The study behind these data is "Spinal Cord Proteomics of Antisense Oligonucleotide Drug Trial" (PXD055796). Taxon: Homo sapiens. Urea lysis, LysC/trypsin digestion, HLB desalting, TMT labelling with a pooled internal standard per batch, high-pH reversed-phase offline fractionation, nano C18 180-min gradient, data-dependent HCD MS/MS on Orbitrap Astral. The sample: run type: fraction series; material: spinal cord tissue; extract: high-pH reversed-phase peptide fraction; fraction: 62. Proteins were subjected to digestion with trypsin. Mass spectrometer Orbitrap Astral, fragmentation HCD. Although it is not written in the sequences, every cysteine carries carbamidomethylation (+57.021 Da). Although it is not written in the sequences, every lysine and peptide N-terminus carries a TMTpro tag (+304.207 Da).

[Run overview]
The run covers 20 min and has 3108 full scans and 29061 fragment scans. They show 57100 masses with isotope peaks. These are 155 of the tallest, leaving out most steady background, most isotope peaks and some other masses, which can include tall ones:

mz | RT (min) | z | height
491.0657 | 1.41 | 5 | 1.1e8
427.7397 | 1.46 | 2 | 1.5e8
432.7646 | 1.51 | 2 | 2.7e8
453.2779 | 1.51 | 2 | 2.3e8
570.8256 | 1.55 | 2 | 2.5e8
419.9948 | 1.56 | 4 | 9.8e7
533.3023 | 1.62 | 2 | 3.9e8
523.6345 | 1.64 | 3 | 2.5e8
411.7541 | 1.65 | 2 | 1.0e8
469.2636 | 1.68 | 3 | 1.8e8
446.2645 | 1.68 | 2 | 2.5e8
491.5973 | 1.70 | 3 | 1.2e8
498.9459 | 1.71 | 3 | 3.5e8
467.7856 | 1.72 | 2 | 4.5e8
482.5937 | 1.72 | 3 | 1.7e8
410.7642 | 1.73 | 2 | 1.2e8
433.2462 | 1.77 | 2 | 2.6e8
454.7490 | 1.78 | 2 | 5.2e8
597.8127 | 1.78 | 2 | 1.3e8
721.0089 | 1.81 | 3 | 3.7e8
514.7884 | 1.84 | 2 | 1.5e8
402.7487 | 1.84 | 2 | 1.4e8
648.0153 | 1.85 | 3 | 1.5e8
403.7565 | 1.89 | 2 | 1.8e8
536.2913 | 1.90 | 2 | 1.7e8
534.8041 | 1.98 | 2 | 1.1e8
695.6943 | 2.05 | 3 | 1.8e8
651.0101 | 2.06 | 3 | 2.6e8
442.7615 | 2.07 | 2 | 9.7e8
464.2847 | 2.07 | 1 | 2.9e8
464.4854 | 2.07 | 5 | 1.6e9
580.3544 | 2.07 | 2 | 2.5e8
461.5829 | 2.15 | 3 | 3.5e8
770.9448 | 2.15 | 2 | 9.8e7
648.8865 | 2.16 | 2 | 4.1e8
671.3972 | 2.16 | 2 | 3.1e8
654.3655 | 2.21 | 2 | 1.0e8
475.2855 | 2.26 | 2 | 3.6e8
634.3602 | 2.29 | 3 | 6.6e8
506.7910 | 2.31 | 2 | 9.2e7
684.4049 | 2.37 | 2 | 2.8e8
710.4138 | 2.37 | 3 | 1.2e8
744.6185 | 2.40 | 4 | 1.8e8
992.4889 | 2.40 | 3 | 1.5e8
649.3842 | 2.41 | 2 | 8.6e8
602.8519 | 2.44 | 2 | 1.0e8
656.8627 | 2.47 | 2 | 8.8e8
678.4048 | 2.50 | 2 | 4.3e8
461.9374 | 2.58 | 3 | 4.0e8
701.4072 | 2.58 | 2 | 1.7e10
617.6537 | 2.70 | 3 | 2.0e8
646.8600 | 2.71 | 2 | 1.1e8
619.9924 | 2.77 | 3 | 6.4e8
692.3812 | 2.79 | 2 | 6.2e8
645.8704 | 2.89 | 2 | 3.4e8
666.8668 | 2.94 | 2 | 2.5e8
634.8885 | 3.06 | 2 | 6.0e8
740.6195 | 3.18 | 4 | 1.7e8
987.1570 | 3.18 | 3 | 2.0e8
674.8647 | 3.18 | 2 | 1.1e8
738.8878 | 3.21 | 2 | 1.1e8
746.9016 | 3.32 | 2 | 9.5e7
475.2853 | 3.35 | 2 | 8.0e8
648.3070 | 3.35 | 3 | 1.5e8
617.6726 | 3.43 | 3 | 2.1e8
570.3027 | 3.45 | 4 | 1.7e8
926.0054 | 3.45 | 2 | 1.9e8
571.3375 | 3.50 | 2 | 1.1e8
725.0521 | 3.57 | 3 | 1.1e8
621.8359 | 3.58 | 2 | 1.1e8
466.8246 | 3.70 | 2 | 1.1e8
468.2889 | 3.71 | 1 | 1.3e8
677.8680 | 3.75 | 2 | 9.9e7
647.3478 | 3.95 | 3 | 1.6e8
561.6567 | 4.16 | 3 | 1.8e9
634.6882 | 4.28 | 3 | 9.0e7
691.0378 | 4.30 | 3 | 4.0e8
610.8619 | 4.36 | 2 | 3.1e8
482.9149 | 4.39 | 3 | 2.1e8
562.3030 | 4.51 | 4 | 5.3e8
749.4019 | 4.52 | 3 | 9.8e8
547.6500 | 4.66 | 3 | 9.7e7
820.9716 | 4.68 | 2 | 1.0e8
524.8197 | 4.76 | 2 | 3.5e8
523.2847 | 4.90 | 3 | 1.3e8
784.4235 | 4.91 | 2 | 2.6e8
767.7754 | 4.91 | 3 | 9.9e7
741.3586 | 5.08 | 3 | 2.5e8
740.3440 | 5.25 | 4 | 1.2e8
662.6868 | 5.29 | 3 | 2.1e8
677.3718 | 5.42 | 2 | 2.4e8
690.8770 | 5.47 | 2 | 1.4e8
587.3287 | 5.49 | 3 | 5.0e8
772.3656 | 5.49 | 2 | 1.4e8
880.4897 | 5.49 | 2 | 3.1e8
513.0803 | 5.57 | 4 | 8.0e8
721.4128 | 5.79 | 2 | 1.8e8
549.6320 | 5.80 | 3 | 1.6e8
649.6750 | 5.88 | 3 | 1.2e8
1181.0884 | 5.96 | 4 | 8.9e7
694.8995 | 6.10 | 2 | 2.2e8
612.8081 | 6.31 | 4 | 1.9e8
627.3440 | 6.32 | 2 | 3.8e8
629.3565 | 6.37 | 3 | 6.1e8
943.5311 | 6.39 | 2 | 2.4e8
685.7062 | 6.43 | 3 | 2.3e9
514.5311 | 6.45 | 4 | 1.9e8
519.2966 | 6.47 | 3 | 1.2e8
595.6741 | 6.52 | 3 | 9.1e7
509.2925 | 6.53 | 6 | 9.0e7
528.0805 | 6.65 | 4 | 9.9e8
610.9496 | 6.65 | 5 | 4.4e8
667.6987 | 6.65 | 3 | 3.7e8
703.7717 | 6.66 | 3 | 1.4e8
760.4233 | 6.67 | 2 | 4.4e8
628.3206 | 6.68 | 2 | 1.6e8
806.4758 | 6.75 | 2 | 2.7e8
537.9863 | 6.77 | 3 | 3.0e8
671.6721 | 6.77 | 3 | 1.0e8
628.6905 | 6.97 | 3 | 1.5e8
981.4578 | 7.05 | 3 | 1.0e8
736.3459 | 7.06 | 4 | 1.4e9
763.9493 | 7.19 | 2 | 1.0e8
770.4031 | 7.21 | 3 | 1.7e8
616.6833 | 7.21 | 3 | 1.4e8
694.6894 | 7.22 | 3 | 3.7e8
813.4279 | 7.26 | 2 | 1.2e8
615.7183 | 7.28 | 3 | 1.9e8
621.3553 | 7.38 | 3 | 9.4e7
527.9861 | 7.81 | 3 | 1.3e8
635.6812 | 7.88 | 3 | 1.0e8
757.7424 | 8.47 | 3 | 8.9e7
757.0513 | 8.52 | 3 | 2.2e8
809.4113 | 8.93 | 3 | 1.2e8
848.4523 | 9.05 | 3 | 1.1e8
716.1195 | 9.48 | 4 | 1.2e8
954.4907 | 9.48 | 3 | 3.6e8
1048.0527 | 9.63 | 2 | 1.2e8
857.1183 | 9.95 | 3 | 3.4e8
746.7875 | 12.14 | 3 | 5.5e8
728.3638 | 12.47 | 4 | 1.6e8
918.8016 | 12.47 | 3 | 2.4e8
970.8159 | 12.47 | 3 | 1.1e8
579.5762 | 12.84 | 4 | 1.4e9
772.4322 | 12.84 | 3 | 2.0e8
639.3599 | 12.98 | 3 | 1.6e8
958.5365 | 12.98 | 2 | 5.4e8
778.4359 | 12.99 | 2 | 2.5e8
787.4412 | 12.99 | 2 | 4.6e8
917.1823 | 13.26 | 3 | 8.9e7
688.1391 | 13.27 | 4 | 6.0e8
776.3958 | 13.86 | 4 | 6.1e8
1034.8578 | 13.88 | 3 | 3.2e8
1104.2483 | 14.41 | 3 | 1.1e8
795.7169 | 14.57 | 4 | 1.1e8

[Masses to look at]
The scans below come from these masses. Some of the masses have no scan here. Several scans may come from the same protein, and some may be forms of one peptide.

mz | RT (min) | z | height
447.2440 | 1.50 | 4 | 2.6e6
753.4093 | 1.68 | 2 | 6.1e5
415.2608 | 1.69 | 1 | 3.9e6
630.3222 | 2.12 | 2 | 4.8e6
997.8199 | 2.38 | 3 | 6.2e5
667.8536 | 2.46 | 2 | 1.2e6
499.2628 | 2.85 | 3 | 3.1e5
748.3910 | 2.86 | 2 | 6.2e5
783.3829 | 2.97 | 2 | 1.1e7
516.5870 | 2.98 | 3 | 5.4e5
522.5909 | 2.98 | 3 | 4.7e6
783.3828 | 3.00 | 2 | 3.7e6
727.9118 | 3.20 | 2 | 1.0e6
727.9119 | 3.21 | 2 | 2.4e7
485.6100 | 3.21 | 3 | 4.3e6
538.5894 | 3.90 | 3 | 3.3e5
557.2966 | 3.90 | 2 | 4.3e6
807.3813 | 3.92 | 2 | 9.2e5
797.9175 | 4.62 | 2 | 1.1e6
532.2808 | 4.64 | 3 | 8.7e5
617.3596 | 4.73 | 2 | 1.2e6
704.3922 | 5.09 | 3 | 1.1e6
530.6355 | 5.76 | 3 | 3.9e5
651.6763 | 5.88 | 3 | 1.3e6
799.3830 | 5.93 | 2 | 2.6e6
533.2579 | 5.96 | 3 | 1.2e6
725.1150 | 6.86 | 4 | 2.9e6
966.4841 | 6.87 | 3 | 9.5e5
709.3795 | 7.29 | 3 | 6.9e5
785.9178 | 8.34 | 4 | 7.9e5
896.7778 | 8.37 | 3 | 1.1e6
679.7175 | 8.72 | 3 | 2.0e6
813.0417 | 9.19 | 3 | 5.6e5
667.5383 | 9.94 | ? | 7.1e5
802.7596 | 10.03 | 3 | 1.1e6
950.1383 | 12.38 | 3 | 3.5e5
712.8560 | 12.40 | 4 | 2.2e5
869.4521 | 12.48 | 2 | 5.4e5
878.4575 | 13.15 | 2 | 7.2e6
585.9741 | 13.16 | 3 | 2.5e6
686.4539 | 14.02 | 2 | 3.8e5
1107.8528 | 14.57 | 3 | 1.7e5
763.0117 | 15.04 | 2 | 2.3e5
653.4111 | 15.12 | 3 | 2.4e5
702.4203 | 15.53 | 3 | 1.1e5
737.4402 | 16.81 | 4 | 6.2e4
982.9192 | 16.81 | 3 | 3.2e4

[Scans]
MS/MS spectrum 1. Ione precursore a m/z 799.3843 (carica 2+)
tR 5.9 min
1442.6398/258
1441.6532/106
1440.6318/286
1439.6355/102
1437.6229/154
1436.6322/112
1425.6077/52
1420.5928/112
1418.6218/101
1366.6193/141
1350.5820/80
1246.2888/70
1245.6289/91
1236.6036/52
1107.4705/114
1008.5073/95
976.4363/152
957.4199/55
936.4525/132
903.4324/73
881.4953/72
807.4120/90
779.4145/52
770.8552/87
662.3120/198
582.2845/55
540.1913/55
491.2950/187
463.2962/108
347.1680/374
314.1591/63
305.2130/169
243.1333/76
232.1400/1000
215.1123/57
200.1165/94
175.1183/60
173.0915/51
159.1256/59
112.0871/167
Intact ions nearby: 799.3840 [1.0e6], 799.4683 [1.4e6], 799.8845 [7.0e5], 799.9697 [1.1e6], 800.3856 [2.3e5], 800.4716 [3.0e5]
Putative peptide: WMGGAELSDDGR (confidence 0.99)
From: Prolyl endopeptidase (PREP, P48147)
Peak labels: 112.0871 imm(R-NH3) | 175.1183 y1 | 215.1123 y2-NH3 | 232.1400 y2 | 243.1333 int EL | 305.2130 whole tag | 347.1680 y3 | 463.2962 a1 | 491.2950 b1 | 662.3120 y6 | 779.4145 a5 | 807.4120 b5 | 936.4525 b6 | 976.4363 y10 | 1107.4705 y11 | 1366.6193 b10

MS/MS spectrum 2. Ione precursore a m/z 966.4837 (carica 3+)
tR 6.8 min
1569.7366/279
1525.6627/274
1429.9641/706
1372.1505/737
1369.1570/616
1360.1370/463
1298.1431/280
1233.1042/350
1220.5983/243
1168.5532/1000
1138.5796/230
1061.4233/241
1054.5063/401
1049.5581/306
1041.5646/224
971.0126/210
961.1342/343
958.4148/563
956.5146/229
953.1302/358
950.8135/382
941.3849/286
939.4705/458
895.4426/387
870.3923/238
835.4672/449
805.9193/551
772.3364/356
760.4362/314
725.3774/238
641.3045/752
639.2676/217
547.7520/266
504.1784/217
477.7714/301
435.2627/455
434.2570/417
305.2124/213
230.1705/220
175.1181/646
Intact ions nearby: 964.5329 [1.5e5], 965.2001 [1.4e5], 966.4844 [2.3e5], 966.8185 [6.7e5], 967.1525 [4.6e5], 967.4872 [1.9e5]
Putative peptide: EFGSVDDENKPIWMHAEER (confidence 0.99)
From: Kinesin light chain 1 (KLC1, Q07866)
Peak labels: 175.1181 y1 | 305.2124 whole tag | 434.2570 b1 | 641.3045 y5 | 725.3774 b4 | 772.3364 y6 | 939.4705 b6 | 941.3849 y7-NH3 | 958.4148 y7 | 1054.5063 b7 | 1168.5532 y9

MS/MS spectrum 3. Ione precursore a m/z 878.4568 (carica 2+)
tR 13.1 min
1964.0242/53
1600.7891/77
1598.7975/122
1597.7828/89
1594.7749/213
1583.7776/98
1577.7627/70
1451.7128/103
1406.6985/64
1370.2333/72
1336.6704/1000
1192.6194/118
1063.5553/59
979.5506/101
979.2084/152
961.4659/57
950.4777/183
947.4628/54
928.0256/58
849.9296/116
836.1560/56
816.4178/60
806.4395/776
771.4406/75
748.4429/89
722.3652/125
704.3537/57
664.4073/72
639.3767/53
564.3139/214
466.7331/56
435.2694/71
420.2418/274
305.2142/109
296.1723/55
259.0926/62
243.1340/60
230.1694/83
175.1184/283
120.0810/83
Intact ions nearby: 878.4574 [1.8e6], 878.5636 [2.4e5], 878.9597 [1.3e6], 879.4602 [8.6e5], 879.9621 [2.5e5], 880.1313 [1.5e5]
Putative peptide: N[Deamidated]GSGTLDLEEFLR (confidence 0.99)
From: Calcyphosin (CAPS, Q13938)
Peak labels: 120.0810 imm(F) | 175.1184 y1 | 243.1340 int LE | 259.0926 int EE | 305.2142 whole tag | 420.2418 b1 | 435.2694 y3 | 564.3139 y4 | 704.3537 b5-H2O | 722.3652 b5 | 806.4395 y6 | 950.4777 b7 | 1063.5553 b8 | 1336.6704 y12

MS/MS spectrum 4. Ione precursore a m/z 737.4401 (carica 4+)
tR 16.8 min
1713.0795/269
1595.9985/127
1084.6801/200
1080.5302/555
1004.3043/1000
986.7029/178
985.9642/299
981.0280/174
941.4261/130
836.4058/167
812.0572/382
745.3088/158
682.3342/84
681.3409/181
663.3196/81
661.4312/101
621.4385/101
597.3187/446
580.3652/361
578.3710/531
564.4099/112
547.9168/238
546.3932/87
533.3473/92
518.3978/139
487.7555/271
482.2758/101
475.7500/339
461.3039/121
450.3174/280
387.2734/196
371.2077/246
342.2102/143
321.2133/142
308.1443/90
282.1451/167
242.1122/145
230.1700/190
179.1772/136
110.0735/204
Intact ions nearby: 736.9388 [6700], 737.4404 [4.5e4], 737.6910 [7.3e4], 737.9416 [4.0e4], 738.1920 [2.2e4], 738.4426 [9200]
Putative peptide: FDDPGLMLMGFKPLVLLK (confidence 0.90)
From: X-ray repair cross-complementing protein 6 (XRCC6, P12956)
Peak labels: 546.3932 y2-H2O | 564.4099 y2 | 682.3342 b3 | 812.0572 y9²⁺ | 836.4058 b5 | 981.0280 b12²⁺ | 986.7029 y6 | 1080.5302 b7 | 1084.6801 y14²⁺

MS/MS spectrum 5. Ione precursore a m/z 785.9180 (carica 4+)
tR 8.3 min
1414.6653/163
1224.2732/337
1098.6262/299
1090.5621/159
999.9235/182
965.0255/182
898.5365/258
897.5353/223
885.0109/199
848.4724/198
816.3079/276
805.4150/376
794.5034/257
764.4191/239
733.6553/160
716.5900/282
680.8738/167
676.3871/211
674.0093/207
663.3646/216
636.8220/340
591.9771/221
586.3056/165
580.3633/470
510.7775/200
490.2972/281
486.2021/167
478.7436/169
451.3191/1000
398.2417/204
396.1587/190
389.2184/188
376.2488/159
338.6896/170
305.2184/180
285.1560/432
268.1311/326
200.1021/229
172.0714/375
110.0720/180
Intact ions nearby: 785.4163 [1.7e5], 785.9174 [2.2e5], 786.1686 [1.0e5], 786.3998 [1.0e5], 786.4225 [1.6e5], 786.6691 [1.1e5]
Putative peptide: unassigned

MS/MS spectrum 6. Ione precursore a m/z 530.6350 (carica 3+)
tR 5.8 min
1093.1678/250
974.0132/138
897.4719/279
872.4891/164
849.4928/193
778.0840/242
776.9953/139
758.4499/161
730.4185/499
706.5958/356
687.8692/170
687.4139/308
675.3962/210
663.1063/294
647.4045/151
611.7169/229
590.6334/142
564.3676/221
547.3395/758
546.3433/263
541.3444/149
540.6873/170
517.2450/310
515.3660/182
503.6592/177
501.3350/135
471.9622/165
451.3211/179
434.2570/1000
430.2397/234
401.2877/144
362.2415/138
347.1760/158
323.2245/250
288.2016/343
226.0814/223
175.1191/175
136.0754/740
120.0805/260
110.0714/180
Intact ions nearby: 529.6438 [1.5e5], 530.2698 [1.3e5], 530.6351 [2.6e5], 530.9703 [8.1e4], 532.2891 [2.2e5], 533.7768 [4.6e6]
Putative peptide: ELQRENDLLR (confidence 0.99)
From: ERC protein 2 (ERC2, O15083)
Peak labels: 175.1191 y1 | 288.2016 y2 | 401.2877 y3 | 434.2570 b1 | 547.3395 b2 | 647.4045 a3 | 675.3962 b3

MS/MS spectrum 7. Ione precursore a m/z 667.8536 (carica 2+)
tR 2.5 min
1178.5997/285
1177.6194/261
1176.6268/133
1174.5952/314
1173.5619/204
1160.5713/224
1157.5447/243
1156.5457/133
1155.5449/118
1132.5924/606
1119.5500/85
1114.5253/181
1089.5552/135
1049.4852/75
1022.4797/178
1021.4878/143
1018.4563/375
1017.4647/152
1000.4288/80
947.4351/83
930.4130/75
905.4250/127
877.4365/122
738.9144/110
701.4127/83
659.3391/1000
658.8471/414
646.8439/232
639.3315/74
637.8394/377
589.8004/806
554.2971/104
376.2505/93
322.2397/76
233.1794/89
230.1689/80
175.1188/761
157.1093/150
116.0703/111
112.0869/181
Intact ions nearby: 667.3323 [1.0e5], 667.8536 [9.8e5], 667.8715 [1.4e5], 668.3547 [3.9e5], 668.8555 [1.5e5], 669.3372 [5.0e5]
Putative peptide: none found

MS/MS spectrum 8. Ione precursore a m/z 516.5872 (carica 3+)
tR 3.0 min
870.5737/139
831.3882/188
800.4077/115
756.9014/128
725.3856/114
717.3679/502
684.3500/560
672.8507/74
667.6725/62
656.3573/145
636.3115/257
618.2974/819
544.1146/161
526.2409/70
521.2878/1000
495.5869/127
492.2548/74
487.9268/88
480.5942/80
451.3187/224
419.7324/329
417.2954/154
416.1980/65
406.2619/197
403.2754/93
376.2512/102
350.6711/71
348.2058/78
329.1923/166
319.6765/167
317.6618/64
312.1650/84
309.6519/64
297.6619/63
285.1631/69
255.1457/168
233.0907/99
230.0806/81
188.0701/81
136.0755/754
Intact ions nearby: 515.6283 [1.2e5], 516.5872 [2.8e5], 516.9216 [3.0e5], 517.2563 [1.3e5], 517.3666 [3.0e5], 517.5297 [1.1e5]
Putative peptide: TDYM[Oxidation]VGS[Dehydrated]YGPR (confidence 0.85); else none of these (confidence 0.15)
From: Rho GDP-dissociation inhibitor 1 (ARHGDIA, P52565)
Peak labels: 136.0755 imm(Y) | 233.0907 int S[Dehydrated]Y | 255.1457 y2-NH3 | 309.6519 y6²⁺ | 312.1650 y3-NH3 | 329.1923 y3 | 350.6711 y7-NH3²⁺ | 406.2619 b1 | 492.2548 y4 | 521.2878 b2 | 618.2974 y6 | 656.3573 a3 | 684.3500 b3 | 717.3679 y7 | 800.4077 y8-CH4SO | 831.3882 b4

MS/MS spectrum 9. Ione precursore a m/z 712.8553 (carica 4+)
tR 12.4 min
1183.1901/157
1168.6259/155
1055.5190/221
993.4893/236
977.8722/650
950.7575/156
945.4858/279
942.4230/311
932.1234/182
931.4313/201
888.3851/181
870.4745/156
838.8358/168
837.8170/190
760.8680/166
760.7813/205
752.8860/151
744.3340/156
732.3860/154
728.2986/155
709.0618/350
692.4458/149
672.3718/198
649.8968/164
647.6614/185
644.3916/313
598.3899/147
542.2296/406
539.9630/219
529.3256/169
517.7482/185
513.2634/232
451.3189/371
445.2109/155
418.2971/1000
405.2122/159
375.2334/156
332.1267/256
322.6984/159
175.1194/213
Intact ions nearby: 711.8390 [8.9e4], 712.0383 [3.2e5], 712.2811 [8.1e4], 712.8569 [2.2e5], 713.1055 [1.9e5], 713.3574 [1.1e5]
Putative peptide: LPEADDIQYPSM[Oxidation]LLLTADHDDR (confidence 0.90)
From: Prolyl endopeptidase (PREP, P48147)
Peak labels: 175.1194 y1 | 332.1267 int PSM[Oxidation] | 405.2122 int IQY | 418.2971 b1 | 445.2109 int PSM[Oxidation]L | 542.2296 y4 | 644.3916 b3 | 728.2986 y6 | 942.4230 y8 | 945.4858 b6 | 1055.5190 y9 | 1168.6259 b8-H2O

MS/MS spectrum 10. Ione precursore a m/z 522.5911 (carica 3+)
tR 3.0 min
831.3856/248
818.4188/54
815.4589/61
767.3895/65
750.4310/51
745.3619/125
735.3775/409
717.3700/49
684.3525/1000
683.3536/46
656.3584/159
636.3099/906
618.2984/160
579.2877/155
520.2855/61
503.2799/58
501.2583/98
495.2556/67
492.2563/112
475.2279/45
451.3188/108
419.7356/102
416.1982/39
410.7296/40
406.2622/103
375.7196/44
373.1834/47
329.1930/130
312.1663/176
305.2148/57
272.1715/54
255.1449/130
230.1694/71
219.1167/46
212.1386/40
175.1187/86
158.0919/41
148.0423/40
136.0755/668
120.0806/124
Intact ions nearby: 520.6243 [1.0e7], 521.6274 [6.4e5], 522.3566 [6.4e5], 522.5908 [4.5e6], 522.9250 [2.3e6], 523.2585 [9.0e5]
Against scan 8, the neutral mass is about 18.01 Da heavier. The peaks in common include scan 8's b1, b3, b4, y3 and y4. Moved by the same mass: that scan's y6 to 636.3099, y7 to 735.3775.
Putative peptide: TDYM[Oxidation]VGSYGPR (confidence 0.99)
From: Rho GDP-dissociation inhibitor 1 (ARHGDIA, P52565)
Peak labels: 136.0755 imm(Y) | 158.0919 y1-NH3 | 175.1187 y1 | 255.1449 y2-NH3 | 272.1715 y2 | 305.2148 whole tag | 312.1663 y3-NH3 | 329.1930 y3 | 406.2622 b1 | 475.2279 y4-NH3 | 492.2563 y4 | 501.2583 precursor-CH4SO³⁺ | 503.2799 b2-H2O | 579.2877 y5 | 618.2984 y6-H2O | 636.3099 y6 | 656.3584 a3 | 684.3525 b3 | 717.3700 y7-H2O | 735.3775 y7 | 767.3895 b4-CH4SO | 818.4188 y8-CH4SO | 831.3856 b4

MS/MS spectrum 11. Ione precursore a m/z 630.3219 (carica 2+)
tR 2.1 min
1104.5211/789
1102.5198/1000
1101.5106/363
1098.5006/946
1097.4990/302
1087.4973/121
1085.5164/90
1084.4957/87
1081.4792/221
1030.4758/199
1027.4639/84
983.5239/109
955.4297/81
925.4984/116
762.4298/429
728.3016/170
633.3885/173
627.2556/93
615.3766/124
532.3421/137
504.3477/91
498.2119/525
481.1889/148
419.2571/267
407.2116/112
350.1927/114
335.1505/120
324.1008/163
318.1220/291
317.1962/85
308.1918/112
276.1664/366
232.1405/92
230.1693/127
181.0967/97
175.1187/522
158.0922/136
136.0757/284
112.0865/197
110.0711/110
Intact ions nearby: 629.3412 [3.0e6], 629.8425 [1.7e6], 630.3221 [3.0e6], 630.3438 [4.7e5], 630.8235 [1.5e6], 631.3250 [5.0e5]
Putative peptide: NITEYCR (confidence 0.99)
From: ATP-dependent DNA helicase Q1 (RECQL, P46063)
Peak labels: 112.0865 imm(R-NH3) | 136.0757 imm(Y) | 158.0922 y1-NH3 | 175.1187 y1 | 318.1220 y2-NH3 | 335.1505 y2 | 419.2571 b1 | 481.1889 y3-NH3 | 498.2119 y3 | 504.3477 a2 | 532.3421 b2 | 615.3766 b3-H2O | 627.2556 y4 | 633.3885 b3 | 728.3016 y5 | 762.4298 b4 | 925.4984 b5 | 1085.5164 b6

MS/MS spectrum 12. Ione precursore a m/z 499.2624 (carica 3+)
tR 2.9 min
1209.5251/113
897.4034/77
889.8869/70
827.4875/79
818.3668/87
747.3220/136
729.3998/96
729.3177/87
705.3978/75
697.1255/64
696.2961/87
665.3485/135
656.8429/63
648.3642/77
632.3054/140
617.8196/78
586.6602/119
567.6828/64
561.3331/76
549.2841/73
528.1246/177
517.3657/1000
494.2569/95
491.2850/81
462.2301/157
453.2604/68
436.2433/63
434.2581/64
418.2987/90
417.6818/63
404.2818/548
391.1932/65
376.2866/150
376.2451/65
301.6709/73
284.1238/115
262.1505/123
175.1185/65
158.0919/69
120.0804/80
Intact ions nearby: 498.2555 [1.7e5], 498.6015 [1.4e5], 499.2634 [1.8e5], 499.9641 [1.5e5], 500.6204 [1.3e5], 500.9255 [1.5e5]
Putative peptide: VLPAN[Deamidated]SM[Oxidation]AESR (confidence 0.95)
From: Plasma membrane calcium-transporting ATPase 4 (ATP2B4, P23634)
Peak labels: 158.0919 y1-NH3 | 175.1185 y1 | 262.1505 y2 | 284.1238 int PAN[Deamidated] | 376.2866 a1 | 391.1932 y3 | 404.2818 b1 | 462.2301 y4 | 517.3657 b2 | 696.2961 y6 | 747.3220 y7-CH4SO | 818.3668 y8-CH4SO

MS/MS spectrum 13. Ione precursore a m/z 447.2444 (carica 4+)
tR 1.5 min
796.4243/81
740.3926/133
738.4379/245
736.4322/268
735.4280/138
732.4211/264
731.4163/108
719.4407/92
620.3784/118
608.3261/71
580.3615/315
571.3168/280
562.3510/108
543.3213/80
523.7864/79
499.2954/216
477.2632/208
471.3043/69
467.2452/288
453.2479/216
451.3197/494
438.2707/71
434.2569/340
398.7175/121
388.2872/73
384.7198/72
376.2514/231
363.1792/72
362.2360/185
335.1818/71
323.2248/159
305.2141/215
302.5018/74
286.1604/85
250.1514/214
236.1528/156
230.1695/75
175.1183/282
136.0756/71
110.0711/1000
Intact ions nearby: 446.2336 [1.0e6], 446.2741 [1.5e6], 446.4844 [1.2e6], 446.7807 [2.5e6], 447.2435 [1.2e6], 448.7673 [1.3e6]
Putative peptide: EHPQHLCEK (confidence 0.99)
From: Zinc finger CCHC domain-containing protein 24 (ZCCHC24, Q8N2G6)
Peak labels: 110.0711 imm(H) | 286.1604 b2²⁺ | 305.2141 whole tag | 363.1792 int HPQ | 398.7175 b4²⁺ | 434.2569 b1 | 451.3197 y1 | 467.2452 b5²⁺ | 523.7864 b6²⁺ | 543.3213 a2 | 562.3510 y2-H2O | 571.3168 b2 | 580.3615 y2 | 608.3261 y7²⁺ | 740.3926 y3 | 796.4243 b4

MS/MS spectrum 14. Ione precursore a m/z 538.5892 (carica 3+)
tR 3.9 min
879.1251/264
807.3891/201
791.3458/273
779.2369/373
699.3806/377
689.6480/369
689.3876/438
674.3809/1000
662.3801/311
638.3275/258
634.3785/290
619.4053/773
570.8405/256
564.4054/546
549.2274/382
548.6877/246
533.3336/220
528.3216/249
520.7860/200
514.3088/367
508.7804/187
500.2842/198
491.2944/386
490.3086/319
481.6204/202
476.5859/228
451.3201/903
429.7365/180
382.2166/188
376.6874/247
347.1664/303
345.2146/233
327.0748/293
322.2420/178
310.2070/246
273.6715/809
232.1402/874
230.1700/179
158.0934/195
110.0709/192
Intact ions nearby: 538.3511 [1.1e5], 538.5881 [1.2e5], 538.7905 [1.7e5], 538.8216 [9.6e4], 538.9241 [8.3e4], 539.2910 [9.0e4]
Compared with scan 1, the neutral mass is about 15.99 Da heavier. The peaks in common include that scan's b1, y2 and y3.
Putative peptide: WM[Oxidation]GGAELSDDGR (confidence 0.99)
From: Prolyl endopeptidase (PREP, P48147)
Peak labels: 158.0934 y1-NH3 | 232.1402 y2 | 347.1664 y3 | 491.2944 b1 | 549.2274 y5 | 638.3275 b2 | 791.3458 y7

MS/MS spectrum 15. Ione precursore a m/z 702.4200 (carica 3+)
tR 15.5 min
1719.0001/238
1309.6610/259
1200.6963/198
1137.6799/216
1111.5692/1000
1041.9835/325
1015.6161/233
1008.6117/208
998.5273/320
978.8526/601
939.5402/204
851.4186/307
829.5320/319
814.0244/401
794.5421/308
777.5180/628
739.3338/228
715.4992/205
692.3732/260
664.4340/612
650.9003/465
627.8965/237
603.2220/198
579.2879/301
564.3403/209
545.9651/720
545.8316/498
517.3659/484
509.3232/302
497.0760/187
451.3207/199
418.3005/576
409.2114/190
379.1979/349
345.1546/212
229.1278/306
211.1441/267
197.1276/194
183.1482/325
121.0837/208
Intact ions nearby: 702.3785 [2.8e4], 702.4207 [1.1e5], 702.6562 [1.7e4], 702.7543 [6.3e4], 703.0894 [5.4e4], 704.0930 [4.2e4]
Putative peptide: LVFLQQGPLLLVAM[Oxidation]SR (confidence 0.99)
From: Vacuolar fusion protein MON1 homolog B (MON1B, Q7L1V2)
Peak labels: 418.3005 b1 | 517.3659 b2 | 579.2879 y5 | 664.4340 b3 | 692.3732 y6 | 777.5180 b4 | 1008.6117 y10-CH4SO | 1015.6161 y9 | 1200.6963 y11

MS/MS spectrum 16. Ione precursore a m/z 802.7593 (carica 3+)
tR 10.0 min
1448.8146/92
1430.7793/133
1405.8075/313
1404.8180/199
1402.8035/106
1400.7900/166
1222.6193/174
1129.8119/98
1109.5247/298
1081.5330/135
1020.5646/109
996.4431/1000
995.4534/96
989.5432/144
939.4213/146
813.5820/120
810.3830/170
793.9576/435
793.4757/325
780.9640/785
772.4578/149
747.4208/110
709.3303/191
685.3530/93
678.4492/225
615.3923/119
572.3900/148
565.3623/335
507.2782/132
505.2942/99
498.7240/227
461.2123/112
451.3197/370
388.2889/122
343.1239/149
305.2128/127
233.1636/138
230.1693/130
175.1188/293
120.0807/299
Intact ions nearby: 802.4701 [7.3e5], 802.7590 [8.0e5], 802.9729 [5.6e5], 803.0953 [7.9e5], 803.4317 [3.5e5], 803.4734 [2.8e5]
Putative peptide: SDSDTEGLLFSRDLNK at M+1 (confidence 0.45); else SDSDTEGLLFSRDLN[Deamidated]K (confidence 0.40)
Either deamidation, or the instrument picked a heavier isotope.
From: Band 4.1-like protein 1 (EPB41L1, Q9H4G0)
Peak labels for the leading candidate: 120.0807 imm(F) | 305.2128 whole tag | 451.3197 y1 | 507.2782 b2 | 565.3623 y2 | 678.4492 y3 | 709.3303 b4 | 793.4757 y4 | 810.3830 b5 | 939.4213 b6 | 996.4431 b7 | 1081.5330 a8 | 1109.5247 b8 | 1222.6193 b9

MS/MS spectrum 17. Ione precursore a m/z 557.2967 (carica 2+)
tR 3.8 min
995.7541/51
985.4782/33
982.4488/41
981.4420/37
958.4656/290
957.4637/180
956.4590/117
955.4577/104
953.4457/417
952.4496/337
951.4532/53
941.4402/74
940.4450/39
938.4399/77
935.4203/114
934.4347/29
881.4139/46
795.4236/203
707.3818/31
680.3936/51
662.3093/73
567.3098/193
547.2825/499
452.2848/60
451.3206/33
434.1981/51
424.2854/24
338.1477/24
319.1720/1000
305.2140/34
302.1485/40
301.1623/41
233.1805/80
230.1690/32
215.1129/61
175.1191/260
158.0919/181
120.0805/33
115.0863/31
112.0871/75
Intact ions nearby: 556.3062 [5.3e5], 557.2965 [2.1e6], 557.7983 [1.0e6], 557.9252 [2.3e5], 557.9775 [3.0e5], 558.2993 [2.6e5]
Putative peptide: FDIDSGR (confidence 0.98)
From: Plasma membrane calcium-transporting ATPase 4 (ATP2B4, P23634) (or a close relative)
Peak labels: 112.0871 imm(R-NH3) | 120.0805 imm(F) | 158.0919 y1-NH3 | 175.1191 y1 | 215.1129 y2-NH3 | 301.1623 y3-H2O | 302.1485 y3-NH3 | 305.2140 whole tag | 319.1720 y3 | 424.2854 a1 | 434.1981 y4 | 452.2848 b1 | 547.2825 y5 | 567.3098 b2 | 662.3093 y6 | 680.3936 b3 | 795.4236 b4

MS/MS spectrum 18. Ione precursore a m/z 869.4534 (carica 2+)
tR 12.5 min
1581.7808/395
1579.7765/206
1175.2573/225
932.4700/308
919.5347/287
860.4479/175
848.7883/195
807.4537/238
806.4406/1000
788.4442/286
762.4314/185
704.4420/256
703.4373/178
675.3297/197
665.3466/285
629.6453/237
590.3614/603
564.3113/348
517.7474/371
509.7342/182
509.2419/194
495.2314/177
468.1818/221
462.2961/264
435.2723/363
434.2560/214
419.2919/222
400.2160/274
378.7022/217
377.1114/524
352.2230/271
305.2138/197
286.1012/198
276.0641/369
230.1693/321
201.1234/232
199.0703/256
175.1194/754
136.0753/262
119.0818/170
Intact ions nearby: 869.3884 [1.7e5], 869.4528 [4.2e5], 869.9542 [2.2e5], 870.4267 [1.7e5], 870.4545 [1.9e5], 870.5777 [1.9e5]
Putative peptide: N[Ammonia-loss]GSGTLDLEEFLR (confidence 0.35); else none of these (confidence 0.65)
From: Calcyphosin (CAPS, Q13938), if the peptide is right
Peak labels: 175.1194 y1 | 305.2138 whole tag | 435.2723 y3 | 564.3113 y4 | 806.4406 y6 | 860.4479 precursor-H2O²⁺ | 932.4700 b7

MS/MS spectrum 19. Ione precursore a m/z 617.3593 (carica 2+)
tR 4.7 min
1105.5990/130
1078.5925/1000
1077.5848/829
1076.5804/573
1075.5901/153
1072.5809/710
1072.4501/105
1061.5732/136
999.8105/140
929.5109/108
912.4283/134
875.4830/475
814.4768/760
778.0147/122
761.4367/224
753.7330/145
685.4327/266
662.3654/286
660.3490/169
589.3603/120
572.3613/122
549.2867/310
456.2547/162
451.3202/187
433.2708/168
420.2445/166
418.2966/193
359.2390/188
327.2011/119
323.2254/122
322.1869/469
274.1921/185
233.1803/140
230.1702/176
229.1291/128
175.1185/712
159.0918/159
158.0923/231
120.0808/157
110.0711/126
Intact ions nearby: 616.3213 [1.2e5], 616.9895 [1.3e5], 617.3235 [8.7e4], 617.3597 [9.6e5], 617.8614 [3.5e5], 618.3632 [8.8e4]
Putative peptide: ELDVLQGR (confidence 0.60); else none of these (confidence 0.40)
From: Neuronal pentraxin receptor (NPTXR, O95502), if the peptide is right
Peak labels: 158.0923 y1-NH3 | 175.1185 y1 | 456.2547 y4-NH3 | 572.3613 y5 | 662.3654 b3 | 761.4367 b4

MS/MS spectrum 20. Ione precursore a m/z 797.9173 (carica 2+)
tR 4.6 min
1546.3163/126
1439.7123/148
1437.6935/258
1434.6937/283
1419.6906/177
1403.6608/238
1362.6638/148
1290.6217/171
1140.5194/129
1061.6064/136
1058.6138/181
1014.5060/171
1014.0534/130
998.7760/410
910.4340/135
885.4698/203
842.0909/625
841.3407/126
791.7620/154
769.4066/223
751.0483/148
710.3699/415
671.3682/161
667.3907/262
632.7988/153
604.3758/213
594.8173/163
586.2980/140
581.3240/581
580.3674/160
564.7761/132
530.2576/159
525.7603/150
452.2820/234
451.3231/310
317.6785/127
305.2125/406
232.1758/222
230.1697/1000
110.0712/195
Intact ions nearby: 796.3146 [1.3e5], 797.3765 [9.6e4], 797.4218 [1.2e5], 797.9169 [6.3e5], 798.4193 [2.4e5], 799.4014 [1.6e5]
Putative peptide: FEESMSEK (confidence 0.99)
From: Golgi apparatus protein 1 (GLG1, Q92896)
Peak labels: 305.2125 whole tag | 451.3231 y1 | 452.2820 b1 | 580.3674 y2 | 581.3240 b2 | 667.3907 y3 | 710.3699 b3 | 885.4698 y5 | 910.4340 b5-H2O | 1014.5060 y6

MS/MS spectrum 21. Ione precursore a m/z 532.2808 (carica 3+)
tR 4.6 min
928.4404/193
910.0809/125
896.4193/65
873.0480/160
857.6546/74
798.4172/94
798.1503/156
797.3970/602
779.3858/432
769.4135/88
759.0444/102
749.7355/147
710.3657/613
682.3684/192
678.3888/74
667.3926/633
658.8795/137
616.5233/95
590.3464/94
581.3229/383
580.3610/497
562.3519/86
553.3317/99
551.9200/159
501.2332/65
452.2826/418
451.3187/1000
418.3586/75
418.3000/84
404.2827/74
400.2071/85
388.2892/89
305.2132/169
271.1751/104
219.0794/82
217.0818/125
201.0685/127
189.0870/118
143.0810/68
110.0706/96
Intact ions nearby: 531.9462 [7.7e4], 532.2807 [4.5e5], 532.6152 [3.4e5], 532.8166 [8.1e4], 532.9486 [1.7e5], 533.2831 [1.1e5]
The same neutral mass as scan 20, at another charge and at about the same time. Shared peaks include that scan's b1, b2, b3, y1, y2 and y3.
Putative peptide: FEESMSEK (confidence 0.99)
From: Golgi apparatus protein 1 (GLG1, Q92896)
Peak labels: 189.0870 int ES-CO | 201.0685 int SM-H2O | 217.0818 int ES | 219.0794 int SM | 305.2132 whole tag | 451.3187 y1 | 452.2826 b1 | 553.3317 a2 | 562.3519 y2-H2O | 580.3610 y2 | 581.3229 b2 | 667.3926 y3 | 682.3684 a3 | 710.3657 b3 | 779.3858 b4-H2O | 797.3970 b4 | 928.4404 b5

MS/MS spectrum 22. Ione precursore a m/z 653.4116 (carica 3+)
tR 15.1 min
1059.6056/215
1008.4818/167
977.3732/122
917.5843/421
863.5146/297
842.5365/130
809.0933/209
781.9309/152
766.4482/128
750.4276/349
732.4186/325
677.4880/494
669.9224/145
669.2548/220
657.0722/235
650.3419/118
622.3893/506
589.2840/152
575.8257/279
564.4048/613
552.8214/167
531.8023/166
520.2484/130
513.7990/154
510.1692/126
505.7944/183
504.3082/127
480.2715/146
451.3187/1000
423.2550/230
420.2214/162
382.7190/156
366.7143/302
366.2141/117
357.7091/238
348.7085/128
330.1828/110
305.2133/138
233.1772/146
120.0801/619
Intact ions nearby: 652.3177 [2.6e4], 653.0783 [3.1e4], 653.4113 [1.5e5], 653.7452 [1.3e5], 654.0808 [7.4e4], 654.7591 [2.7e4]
Putative peptide: IGSSTLFSALLIK (confidence 0.85); else none of these (confidence 0.15)
From: X-ray repair cross-complementing protein 6 (XRCC6, P12956)
Peak labels: 120.0801 imm(F) | 305.2133 whole tag | 451.3187 y1 | 564.4048 y2 | 677.4880 y3 | 732.4186 b5-H2O | 750.4276 b5 | 863.5146 b6

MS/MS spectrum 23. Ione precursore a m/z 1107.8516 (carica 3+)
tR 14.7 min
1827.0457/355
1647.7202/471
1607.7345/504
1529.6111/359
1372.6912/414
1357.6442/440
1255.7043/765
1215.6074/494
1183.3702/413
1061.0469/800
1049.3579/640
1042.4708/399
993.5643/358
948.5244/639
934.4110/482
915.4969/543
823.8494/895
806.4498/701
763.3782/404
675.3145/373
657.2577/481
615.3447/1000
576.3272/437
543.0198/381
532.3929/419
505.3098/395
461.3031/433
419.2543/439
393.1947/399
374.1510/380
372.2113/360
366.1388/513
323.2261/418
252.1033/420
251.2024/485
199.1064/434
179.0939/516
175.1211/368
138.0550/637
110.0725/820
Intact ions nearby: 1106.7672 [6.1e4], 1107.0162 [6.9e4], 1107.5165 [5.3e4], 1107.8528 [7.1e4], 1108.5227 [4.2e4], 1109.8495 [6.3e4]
Putative peptide: no reliable match

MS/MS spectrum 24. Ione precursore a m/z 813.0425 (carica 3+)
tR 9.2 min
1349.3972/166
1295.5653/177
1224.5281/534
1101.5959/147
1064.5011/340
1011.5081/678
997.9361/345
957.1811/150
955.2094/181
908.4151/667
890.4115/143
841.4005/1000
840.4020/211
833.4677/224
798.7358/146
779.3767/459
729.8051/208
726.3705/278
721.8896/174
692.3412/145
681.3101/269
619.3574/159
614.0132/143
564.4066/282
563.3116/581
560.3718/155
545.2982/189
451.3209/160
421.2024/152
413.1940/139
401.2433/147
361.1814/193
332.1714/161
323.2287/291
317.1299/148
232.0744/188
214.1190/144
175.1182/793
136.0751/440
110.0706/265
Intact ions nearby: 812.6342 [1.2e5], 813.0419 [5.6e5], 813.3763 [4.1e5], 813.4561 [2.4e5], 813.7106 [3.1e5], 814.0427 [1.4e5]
Putative peptide: NGSYDIGMACGVESMSLADR (confidence 0.99)
From: 3-ketoacyl-CoA thiolase, peroxisomal (ACAA1, P09110)
Peak labels: 136.0751 imm(Y) | 175.1182 y1 | 232.0744 int AC | 317.1299 int CGV | 361.1814 y3 | 545.2982 b3-H2O | 563.3116 b3 | 692.3412 y6 | 726.3705 b4 | 779.3767 y7 | 841.4005 b5 | 890.4115 y8-H2O | 908.4151 y8 | 1011.5081 b7 | 1064.5011 y10 | 1224.5281 y11 | 1295.5653 y12

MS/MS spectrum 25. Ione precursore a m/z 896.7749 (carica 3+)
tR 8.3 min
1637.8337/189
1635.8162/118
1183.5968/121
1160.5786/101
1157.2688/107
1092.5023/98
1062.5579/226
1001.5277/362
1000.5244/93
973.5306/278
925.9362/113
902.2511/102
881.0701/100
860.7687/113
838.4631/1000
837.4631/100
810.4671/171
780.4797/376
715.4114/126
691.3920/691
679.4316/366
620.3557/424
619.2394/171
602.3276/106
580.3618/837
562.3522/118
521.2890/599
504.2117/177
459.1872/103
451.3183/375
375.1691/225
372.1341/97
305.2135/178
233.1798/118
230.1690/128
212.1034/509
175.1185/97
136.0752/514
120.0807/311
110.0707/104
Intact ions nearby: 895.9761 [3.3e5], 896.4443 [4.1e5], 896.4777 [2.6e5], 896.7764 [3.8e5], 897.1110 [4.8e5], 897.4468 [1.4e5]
Putative peptide: TDVAFYPNYEDCQTVEK at M+1 (confidence 0.90); else TDVAFYPN[Deamidated]YEDCQTVEK (confidence 0.10)
Either deamidation, or the instrument picked a heavier isotope.
From: Trafficking protein particle complex subunit 9 (TRAPPC9, Q96Q05)
Peak labels for the leading candidate: 120.0807 imm(F) | 136.0752 imm(Y) | 212.1034 int PN | 305.2135 whole tag | 375.1691 int YPN | 451.3183 y1 | 504.2117 int PNYE | 521.2890 b2 | 562.3522 y2-H2O | 580.3618 y2 | 619.2394 int PNYED | 620.3557 b3 | 679.4316 y3 | 691.3920 b4 | 780.4797 y4 | 810.4671 a5 | 838.4631 b5 | 973.5306 a6 | 1001.5277 b6 | 1183.5968 y7

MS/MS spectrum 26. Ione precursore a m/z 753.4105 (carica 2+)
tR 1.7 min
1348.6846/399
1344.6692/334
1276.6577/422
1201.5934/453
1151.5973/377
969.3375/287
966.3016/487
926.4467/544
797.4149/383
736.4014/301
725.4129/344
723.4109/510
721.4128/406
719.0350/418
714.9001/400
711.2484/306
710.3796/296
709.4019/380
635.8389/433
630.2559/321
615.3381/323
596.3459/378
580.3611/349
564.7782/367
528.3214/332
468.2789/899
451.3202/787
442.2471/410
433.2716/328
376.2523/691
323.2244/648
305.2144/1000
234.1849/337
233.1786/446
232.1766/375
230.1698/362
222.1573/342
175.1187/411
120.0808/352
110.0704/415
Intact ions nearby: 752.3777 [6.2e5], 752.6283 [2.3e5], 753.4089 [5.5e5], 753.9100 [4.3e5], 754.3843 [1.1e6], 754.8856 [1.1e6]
Putative peptide: YQNSEEK (confidence 0.99)
From: Shootin-1 (SHTN1, A0MZ66)
Peak labels: 305.2144 whole tag | 451.3202 y1 | 468.2789 b1 | 580.3611 y2 | 596.3459 b2 | 709.4019 y3 | 710.3796 b3 | 797.4149 b4 | 926.4467 b5

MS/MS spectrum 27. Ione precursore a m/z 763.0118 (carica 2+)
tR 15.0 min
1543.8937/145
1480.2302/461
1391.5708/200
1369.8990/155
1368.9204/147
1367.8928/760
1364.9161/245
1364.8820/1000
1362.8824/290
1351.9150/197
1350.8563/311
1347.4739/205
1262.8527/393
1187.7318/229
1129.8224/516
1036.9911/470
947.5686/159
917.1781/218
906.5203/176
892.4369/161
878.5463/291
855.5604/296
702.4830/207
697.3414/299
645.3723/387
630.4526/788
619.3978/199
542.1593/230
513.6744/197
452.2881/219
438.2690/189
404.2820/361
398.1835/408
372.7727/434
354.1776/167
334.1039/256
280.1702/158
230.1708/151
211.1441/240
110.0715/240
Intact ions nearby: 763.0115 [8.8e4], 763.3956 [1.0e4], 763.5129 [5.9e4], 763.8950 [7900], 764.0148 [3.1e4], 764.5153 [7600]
Putative peptide: VILPQVLLGLR (confidence 0.90)
From: Protein-associating with the carboxyl-terminal domain of ezrin (SCYL3, Q8IZE3)
Peak labels: 404.2820 b1 | 630.4526 b3 | 855.5604 b5 | 878.5463 y8-NH3

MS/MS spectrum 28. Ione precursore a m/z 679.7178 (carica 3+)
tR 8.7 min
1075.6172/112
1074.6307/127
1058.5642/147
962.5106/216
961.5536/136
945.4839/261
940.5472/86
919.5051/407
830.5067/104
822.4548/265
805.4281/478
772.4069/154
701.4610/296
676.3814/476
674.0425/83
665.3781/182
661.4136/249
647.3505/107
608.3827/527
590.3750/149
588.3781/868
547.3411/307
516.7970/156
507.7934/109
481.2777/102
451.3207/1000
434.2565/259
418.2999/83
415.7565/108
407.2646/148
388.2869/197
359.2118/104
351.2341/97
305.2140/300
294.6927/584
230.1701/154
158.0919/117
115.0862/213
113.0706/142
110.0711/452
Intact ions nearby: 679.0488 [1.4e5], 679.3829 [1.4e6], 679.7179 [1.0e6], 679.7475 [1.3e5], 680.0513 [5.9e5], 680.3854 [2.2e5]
Putative peptide: ELEERIMELHK at M+2 (confidence 0.90)
From: Band 4.1-like protein 1 (EPB41L1, Q9H4G0)
Peak labels: 110.0711 imm(H) | 294.6927 y2²⁺ | 305.2140 whole tag | 351.2341 y3²⁺ | 415.7565 y4²⁺ | 434.2565 b1 | 451.3207 y1 | 481.2777 y5²⁺ | 547.3411 b2 | 588.3781 y2 | 676.3814 b3 | 701.4610 y3 | 805.4281 b4 | 830.5067 y4 | 961.5536 y5

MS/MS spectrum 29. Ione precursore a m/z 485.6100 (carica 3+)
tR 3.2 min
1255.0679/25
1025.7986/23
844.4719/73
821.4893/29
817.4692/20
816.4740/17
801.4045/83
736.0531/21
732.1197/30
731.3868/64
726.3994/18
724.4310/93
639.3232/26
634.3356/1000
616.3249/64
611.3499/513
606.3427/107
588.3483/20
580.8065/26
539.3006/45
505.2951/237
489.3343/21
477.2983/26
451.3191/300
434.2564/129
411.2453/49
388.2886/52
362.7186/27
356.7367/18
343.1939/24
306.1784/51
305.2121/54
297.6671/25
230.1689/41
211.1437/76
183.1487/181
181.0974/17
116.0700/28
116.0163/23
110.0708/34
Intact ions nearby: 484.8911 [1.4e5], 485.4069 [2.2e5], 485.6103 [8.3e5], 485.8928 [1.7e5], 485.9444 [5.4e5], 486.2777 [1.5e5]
Putative peptide: EAEPLCK (confidence 0.99)
From: Kinesin light chain 1 (KLC1, Q07866) (or a close relative)
Peak labels: 183.1487 int PL-CO | 211.1437 int PL | 297.6671 y2-NH3²⁺ | 305.2121 whole tag | 306.1784 y2²⁺ | 362.7186 y3²⁺ | 411.2453 y4²⁺ | 434.2564 b1 | 451.3191 y1 | 477.2983 a2 | 505.2951 b2 | 606.3427 a3 | 611.3499 y2 | 616.3249 b3-H2O | 634.3356 b3 | 724.4310 y3 | 731.3868 b4 | 816.4740 a5 | 821.4893 y4 | 844.4719 b5

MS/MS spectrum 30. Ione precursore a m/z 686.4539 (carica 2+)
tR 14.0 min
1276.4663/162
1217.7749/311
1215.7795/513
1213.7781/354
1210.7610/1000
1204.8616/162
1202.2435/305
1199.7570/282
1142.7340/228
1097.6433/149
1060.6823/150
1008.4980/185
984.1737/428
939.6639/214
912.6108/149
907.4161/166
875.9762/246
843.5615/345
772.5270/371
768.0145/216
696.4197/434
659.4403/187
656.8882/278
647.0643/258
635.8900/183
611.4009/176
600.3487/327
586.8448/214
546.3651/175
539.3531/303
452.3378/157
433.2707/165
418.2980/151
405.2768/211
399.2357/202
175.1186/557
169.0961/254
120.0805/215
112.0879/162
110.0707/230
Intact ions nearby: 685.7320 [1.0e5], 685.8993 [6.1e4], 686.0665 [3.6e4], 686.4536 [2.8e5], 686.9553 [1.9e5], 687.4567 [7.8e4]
Putative peptide: QLLLALLQR (confidence 0.98)
From: Serine/threonine-protein kinase ULK1 (ULK1, O75385)
Peak labels: 112.0879 imm(R-NH3) | 175.1186 y1 | 399.2357 y3-NH3 | 405.2768 a1 | 433.2707 b1 | 546.3651 b2 | 659.4403 b3 | 772.5270 b4 | 843.5615 b5

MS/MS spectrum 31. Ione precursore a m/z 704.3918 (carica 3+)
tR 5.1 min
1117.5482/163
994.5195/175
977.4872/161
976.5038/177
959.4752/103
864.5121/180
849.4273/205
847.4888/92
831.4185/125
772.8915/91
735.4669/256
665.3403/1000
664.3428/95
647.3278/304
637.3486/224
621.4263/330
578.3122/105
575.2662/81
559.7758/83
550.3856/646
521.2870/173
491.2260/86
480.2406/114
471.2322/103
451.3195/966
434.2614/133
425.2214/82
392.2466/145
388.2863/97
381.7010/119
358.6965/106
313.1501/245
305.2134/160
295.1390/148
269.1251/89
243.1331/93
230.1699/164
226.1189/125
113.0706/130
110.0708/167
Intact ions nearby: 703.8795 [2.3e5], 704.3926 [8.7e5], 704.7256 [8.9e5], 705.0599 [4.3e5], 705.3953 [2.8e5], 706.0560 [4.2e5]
Putative peptide: SEGSPSQ[Deamidated]RLENAVK (confidence 0.60); else SEGSPSQRLENAVK at M+1 (confidence 0.20); else SEGSPSQRLEN[Deamidated]AVK (confidence 0.10)
Either deamidation, or the instrument picked a heavier isotope.
From: Isoform 3 of Mitogen-activated protein kinase kinase kinase kinase 4 (MAP4K4, O95819-3) (or a close relative)
Peak labels for the leading candidate: 243.1331 int LE | 305.2134 whole tag | 392.2466 b1 | 451.3195 y1 | 521.2870 b2 | 550.3856 y2 | 578.3122 b3 | 621.4263 y3 | 637.3486 a4 | 647.3278 b4-H2O | 665.3403 b4 | 735.4669 y4 | 831.4185 b6-H2O | 847.4888 y5-NH3 | 849.4273 b6 | 864.5121 y5 | 1117.5482 b8-NH3

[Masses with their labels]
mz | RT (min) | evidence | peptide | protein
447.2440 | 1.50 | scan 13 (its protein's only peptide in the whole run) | EHPQHLCEK | ZCCHC24 (rests on one peptide)
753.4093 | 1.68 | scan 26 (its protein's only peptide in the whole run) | YQNSEEK | SHTN1 (rests on one peptide)
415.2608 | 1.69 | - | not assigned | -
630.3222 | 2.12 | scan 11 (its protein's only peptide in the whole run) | NITEYCR | RECQL (rests on one peptide)
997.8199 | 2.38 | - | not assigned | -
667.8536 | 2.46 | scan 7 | not assigned | -
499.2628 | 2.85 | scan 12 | VLPAN[Deamidated]SM[Oxidation]AESR | ATP2B4
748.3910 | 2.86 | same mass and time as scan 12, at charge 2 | VLPAN[Deamidated]SM[Oxidation]AESR | ATP2B4
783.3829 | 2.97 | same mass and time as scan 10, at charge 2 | TDYM[Oxidation]VGSYGPR | ARHGDIA
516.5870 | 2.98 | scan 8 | TDYM[Oxidation]VGS[Dehydrated]YGPR | ARHGDIA
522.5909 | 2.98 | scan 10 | TDYM[Oxidation]VGSYGPR | ARHGDIA
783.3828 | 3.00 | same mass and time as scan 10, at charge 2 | TDYM[Oxidation]VGSYGPR | ARHGDIA
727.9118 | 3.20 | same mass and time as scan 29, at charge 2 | EAEPLCK | KLC1 (or a close relative)
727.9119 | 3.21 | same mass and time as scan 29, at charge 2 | EAEPLCK | KLC1 (or a close relative)
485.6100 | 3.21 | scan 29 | EAEPLCK | KLC1 (or a close relative)
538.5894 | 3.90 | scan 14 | WM[Oxidation]GGAELSDDGR | PREP
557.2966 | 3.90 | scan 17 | FDIDSGR | ATP2B4 (or a close relative)
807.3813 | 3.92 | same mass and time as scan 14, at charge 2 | WM[Oxidation]GGAELSDDGR | PREP
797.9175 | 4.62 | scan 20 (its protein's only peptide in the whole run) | FEESMSEK | GLG1 (rests on one peptide)
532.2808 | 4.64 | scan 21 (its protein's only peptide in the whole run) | FEESMSEK | GLG1 (rests on one peptide)
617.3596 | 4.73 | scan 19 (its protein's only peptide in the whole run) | ELDVLQGR (uncertain) | NPTXR, if the peptide is right (rests on one peptide)
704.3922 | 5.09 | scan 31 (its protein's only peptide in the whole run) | SEGSPSQ[Deamidated]RLENAVK (uncertain) | MAP4K4 (or a close relative) (rests on one peptide)
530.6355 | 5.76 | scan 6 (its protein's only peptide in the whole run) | ELQRENDLLR | ERC2 (rests on one peptide)
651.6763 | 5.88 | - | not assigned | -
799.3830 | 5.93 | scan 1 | WMGGAELSDDGR | PREP
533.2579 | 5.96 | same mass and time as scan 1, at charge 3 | WMGGAELSDDGR | PREP
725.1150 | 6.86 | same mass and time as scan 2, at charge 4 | EFGSVDDENKPIWMHAEER | KLC1
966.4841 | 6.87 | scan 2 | EFGSVDDENKPIWMHAEER | KLC1
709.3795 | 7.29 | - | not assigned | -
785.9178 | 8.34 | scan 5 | not assigned | -
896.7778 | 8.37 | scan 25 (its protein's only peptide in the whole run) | TDVAFYPNYEDCQTVEK at M+1 | TRAPPC9 (rests on one peptide)
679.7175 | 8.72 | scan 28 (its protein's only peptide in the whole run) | ELEERIMELHK at M+2 | EPB41L1 (rests on one peptide)
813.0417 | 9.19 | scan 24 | NGSYDIGMACGVESMSLADR | ACAA1
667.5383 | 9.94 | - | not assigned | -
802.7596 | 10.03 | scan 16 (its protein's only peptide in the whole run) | SDSDTEGLLFSRDLNK at M+1 (uncertain) | EPB41L1 (rests on one peptide)
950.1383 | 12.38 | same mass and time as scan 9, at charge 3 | LPEADDIQYPSM[Oxidation]LLLTADHDDR | PREP
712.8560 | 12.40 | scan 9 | LPEADDIQYPSM[Oxidation]LLLTADHDDR | PREP
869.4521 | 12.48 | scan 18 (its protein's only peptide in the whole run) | N[Ammonia-loss]GSGTLDLEEFLR (only a guess) | CAPS, if the peptide is right (rests on one peptide)
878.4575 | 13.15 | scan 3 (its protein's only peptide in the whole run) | N[Deamidated]GSGTLDLEEFLR | CAPS (rests on one peptide)
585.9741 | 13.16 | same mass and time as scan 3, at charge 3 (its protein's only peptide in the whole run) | N[Deamidated]GSGTLDLEEFLR | CAPS (rests on one peptide)
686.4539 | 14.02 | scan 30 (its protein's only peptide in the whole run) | QLLLALLQR | ULK1 (rests on one peptide)
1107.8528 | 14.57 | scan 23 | not assigned | -
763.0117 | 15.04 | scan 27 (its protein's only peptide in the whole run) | VILPQVLLGLR | SCYL3 (rests on one peptide)
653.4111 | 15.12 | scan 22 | IGSSTLFSALLIK | XRCC6
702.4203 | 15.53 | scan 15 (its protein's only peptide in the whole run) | LVFLQQGPLLLVAM[Oxidation]SR | MON1B (rests on one peptide)
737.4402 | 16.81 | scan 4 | FDDPGLMLMGFKPLVLLK | XRCC6
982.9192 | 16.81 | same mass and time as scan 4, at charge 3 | FDDPGLMLMGFKPLVLLK | XRCC6

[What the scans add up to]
- Scans 1, 9 and 14: 2 peptides of Prolyl endopeptidase (PREP, P48147). These scans cover residues 234-245 and 622-643 of its 710 residues.
- Scans 2 and 29: 2 peptides of Kinesin light chain 1 (KLC1, Q07866). These scans cover residues 315-321 and 415-433 of its 573 residues. 1 of the peptides could also come from a close relative.
- Scans 4 and 22: 2 peptides of X-ray repair cross-complementing protein 6 (XRCC6, P12956). These scans cover residues 340-357 and 376-388 of its 609 residues.
- Scans 12 and 17: 2 peptides of Plasma membrane calcium-transporting ATPase 4 (ATP2B4, P23634). These scans cover residues 8-18 and 942-948 of its 1241 residues. 1 of the peptides could also come from a close relative.
- Scans 16 and 28: 2 peptides of Band 4.1-like protein 1 (EPB41L1, Q9H4G0). These scans cover residues 249-259 and 648-663 of its 881 residues.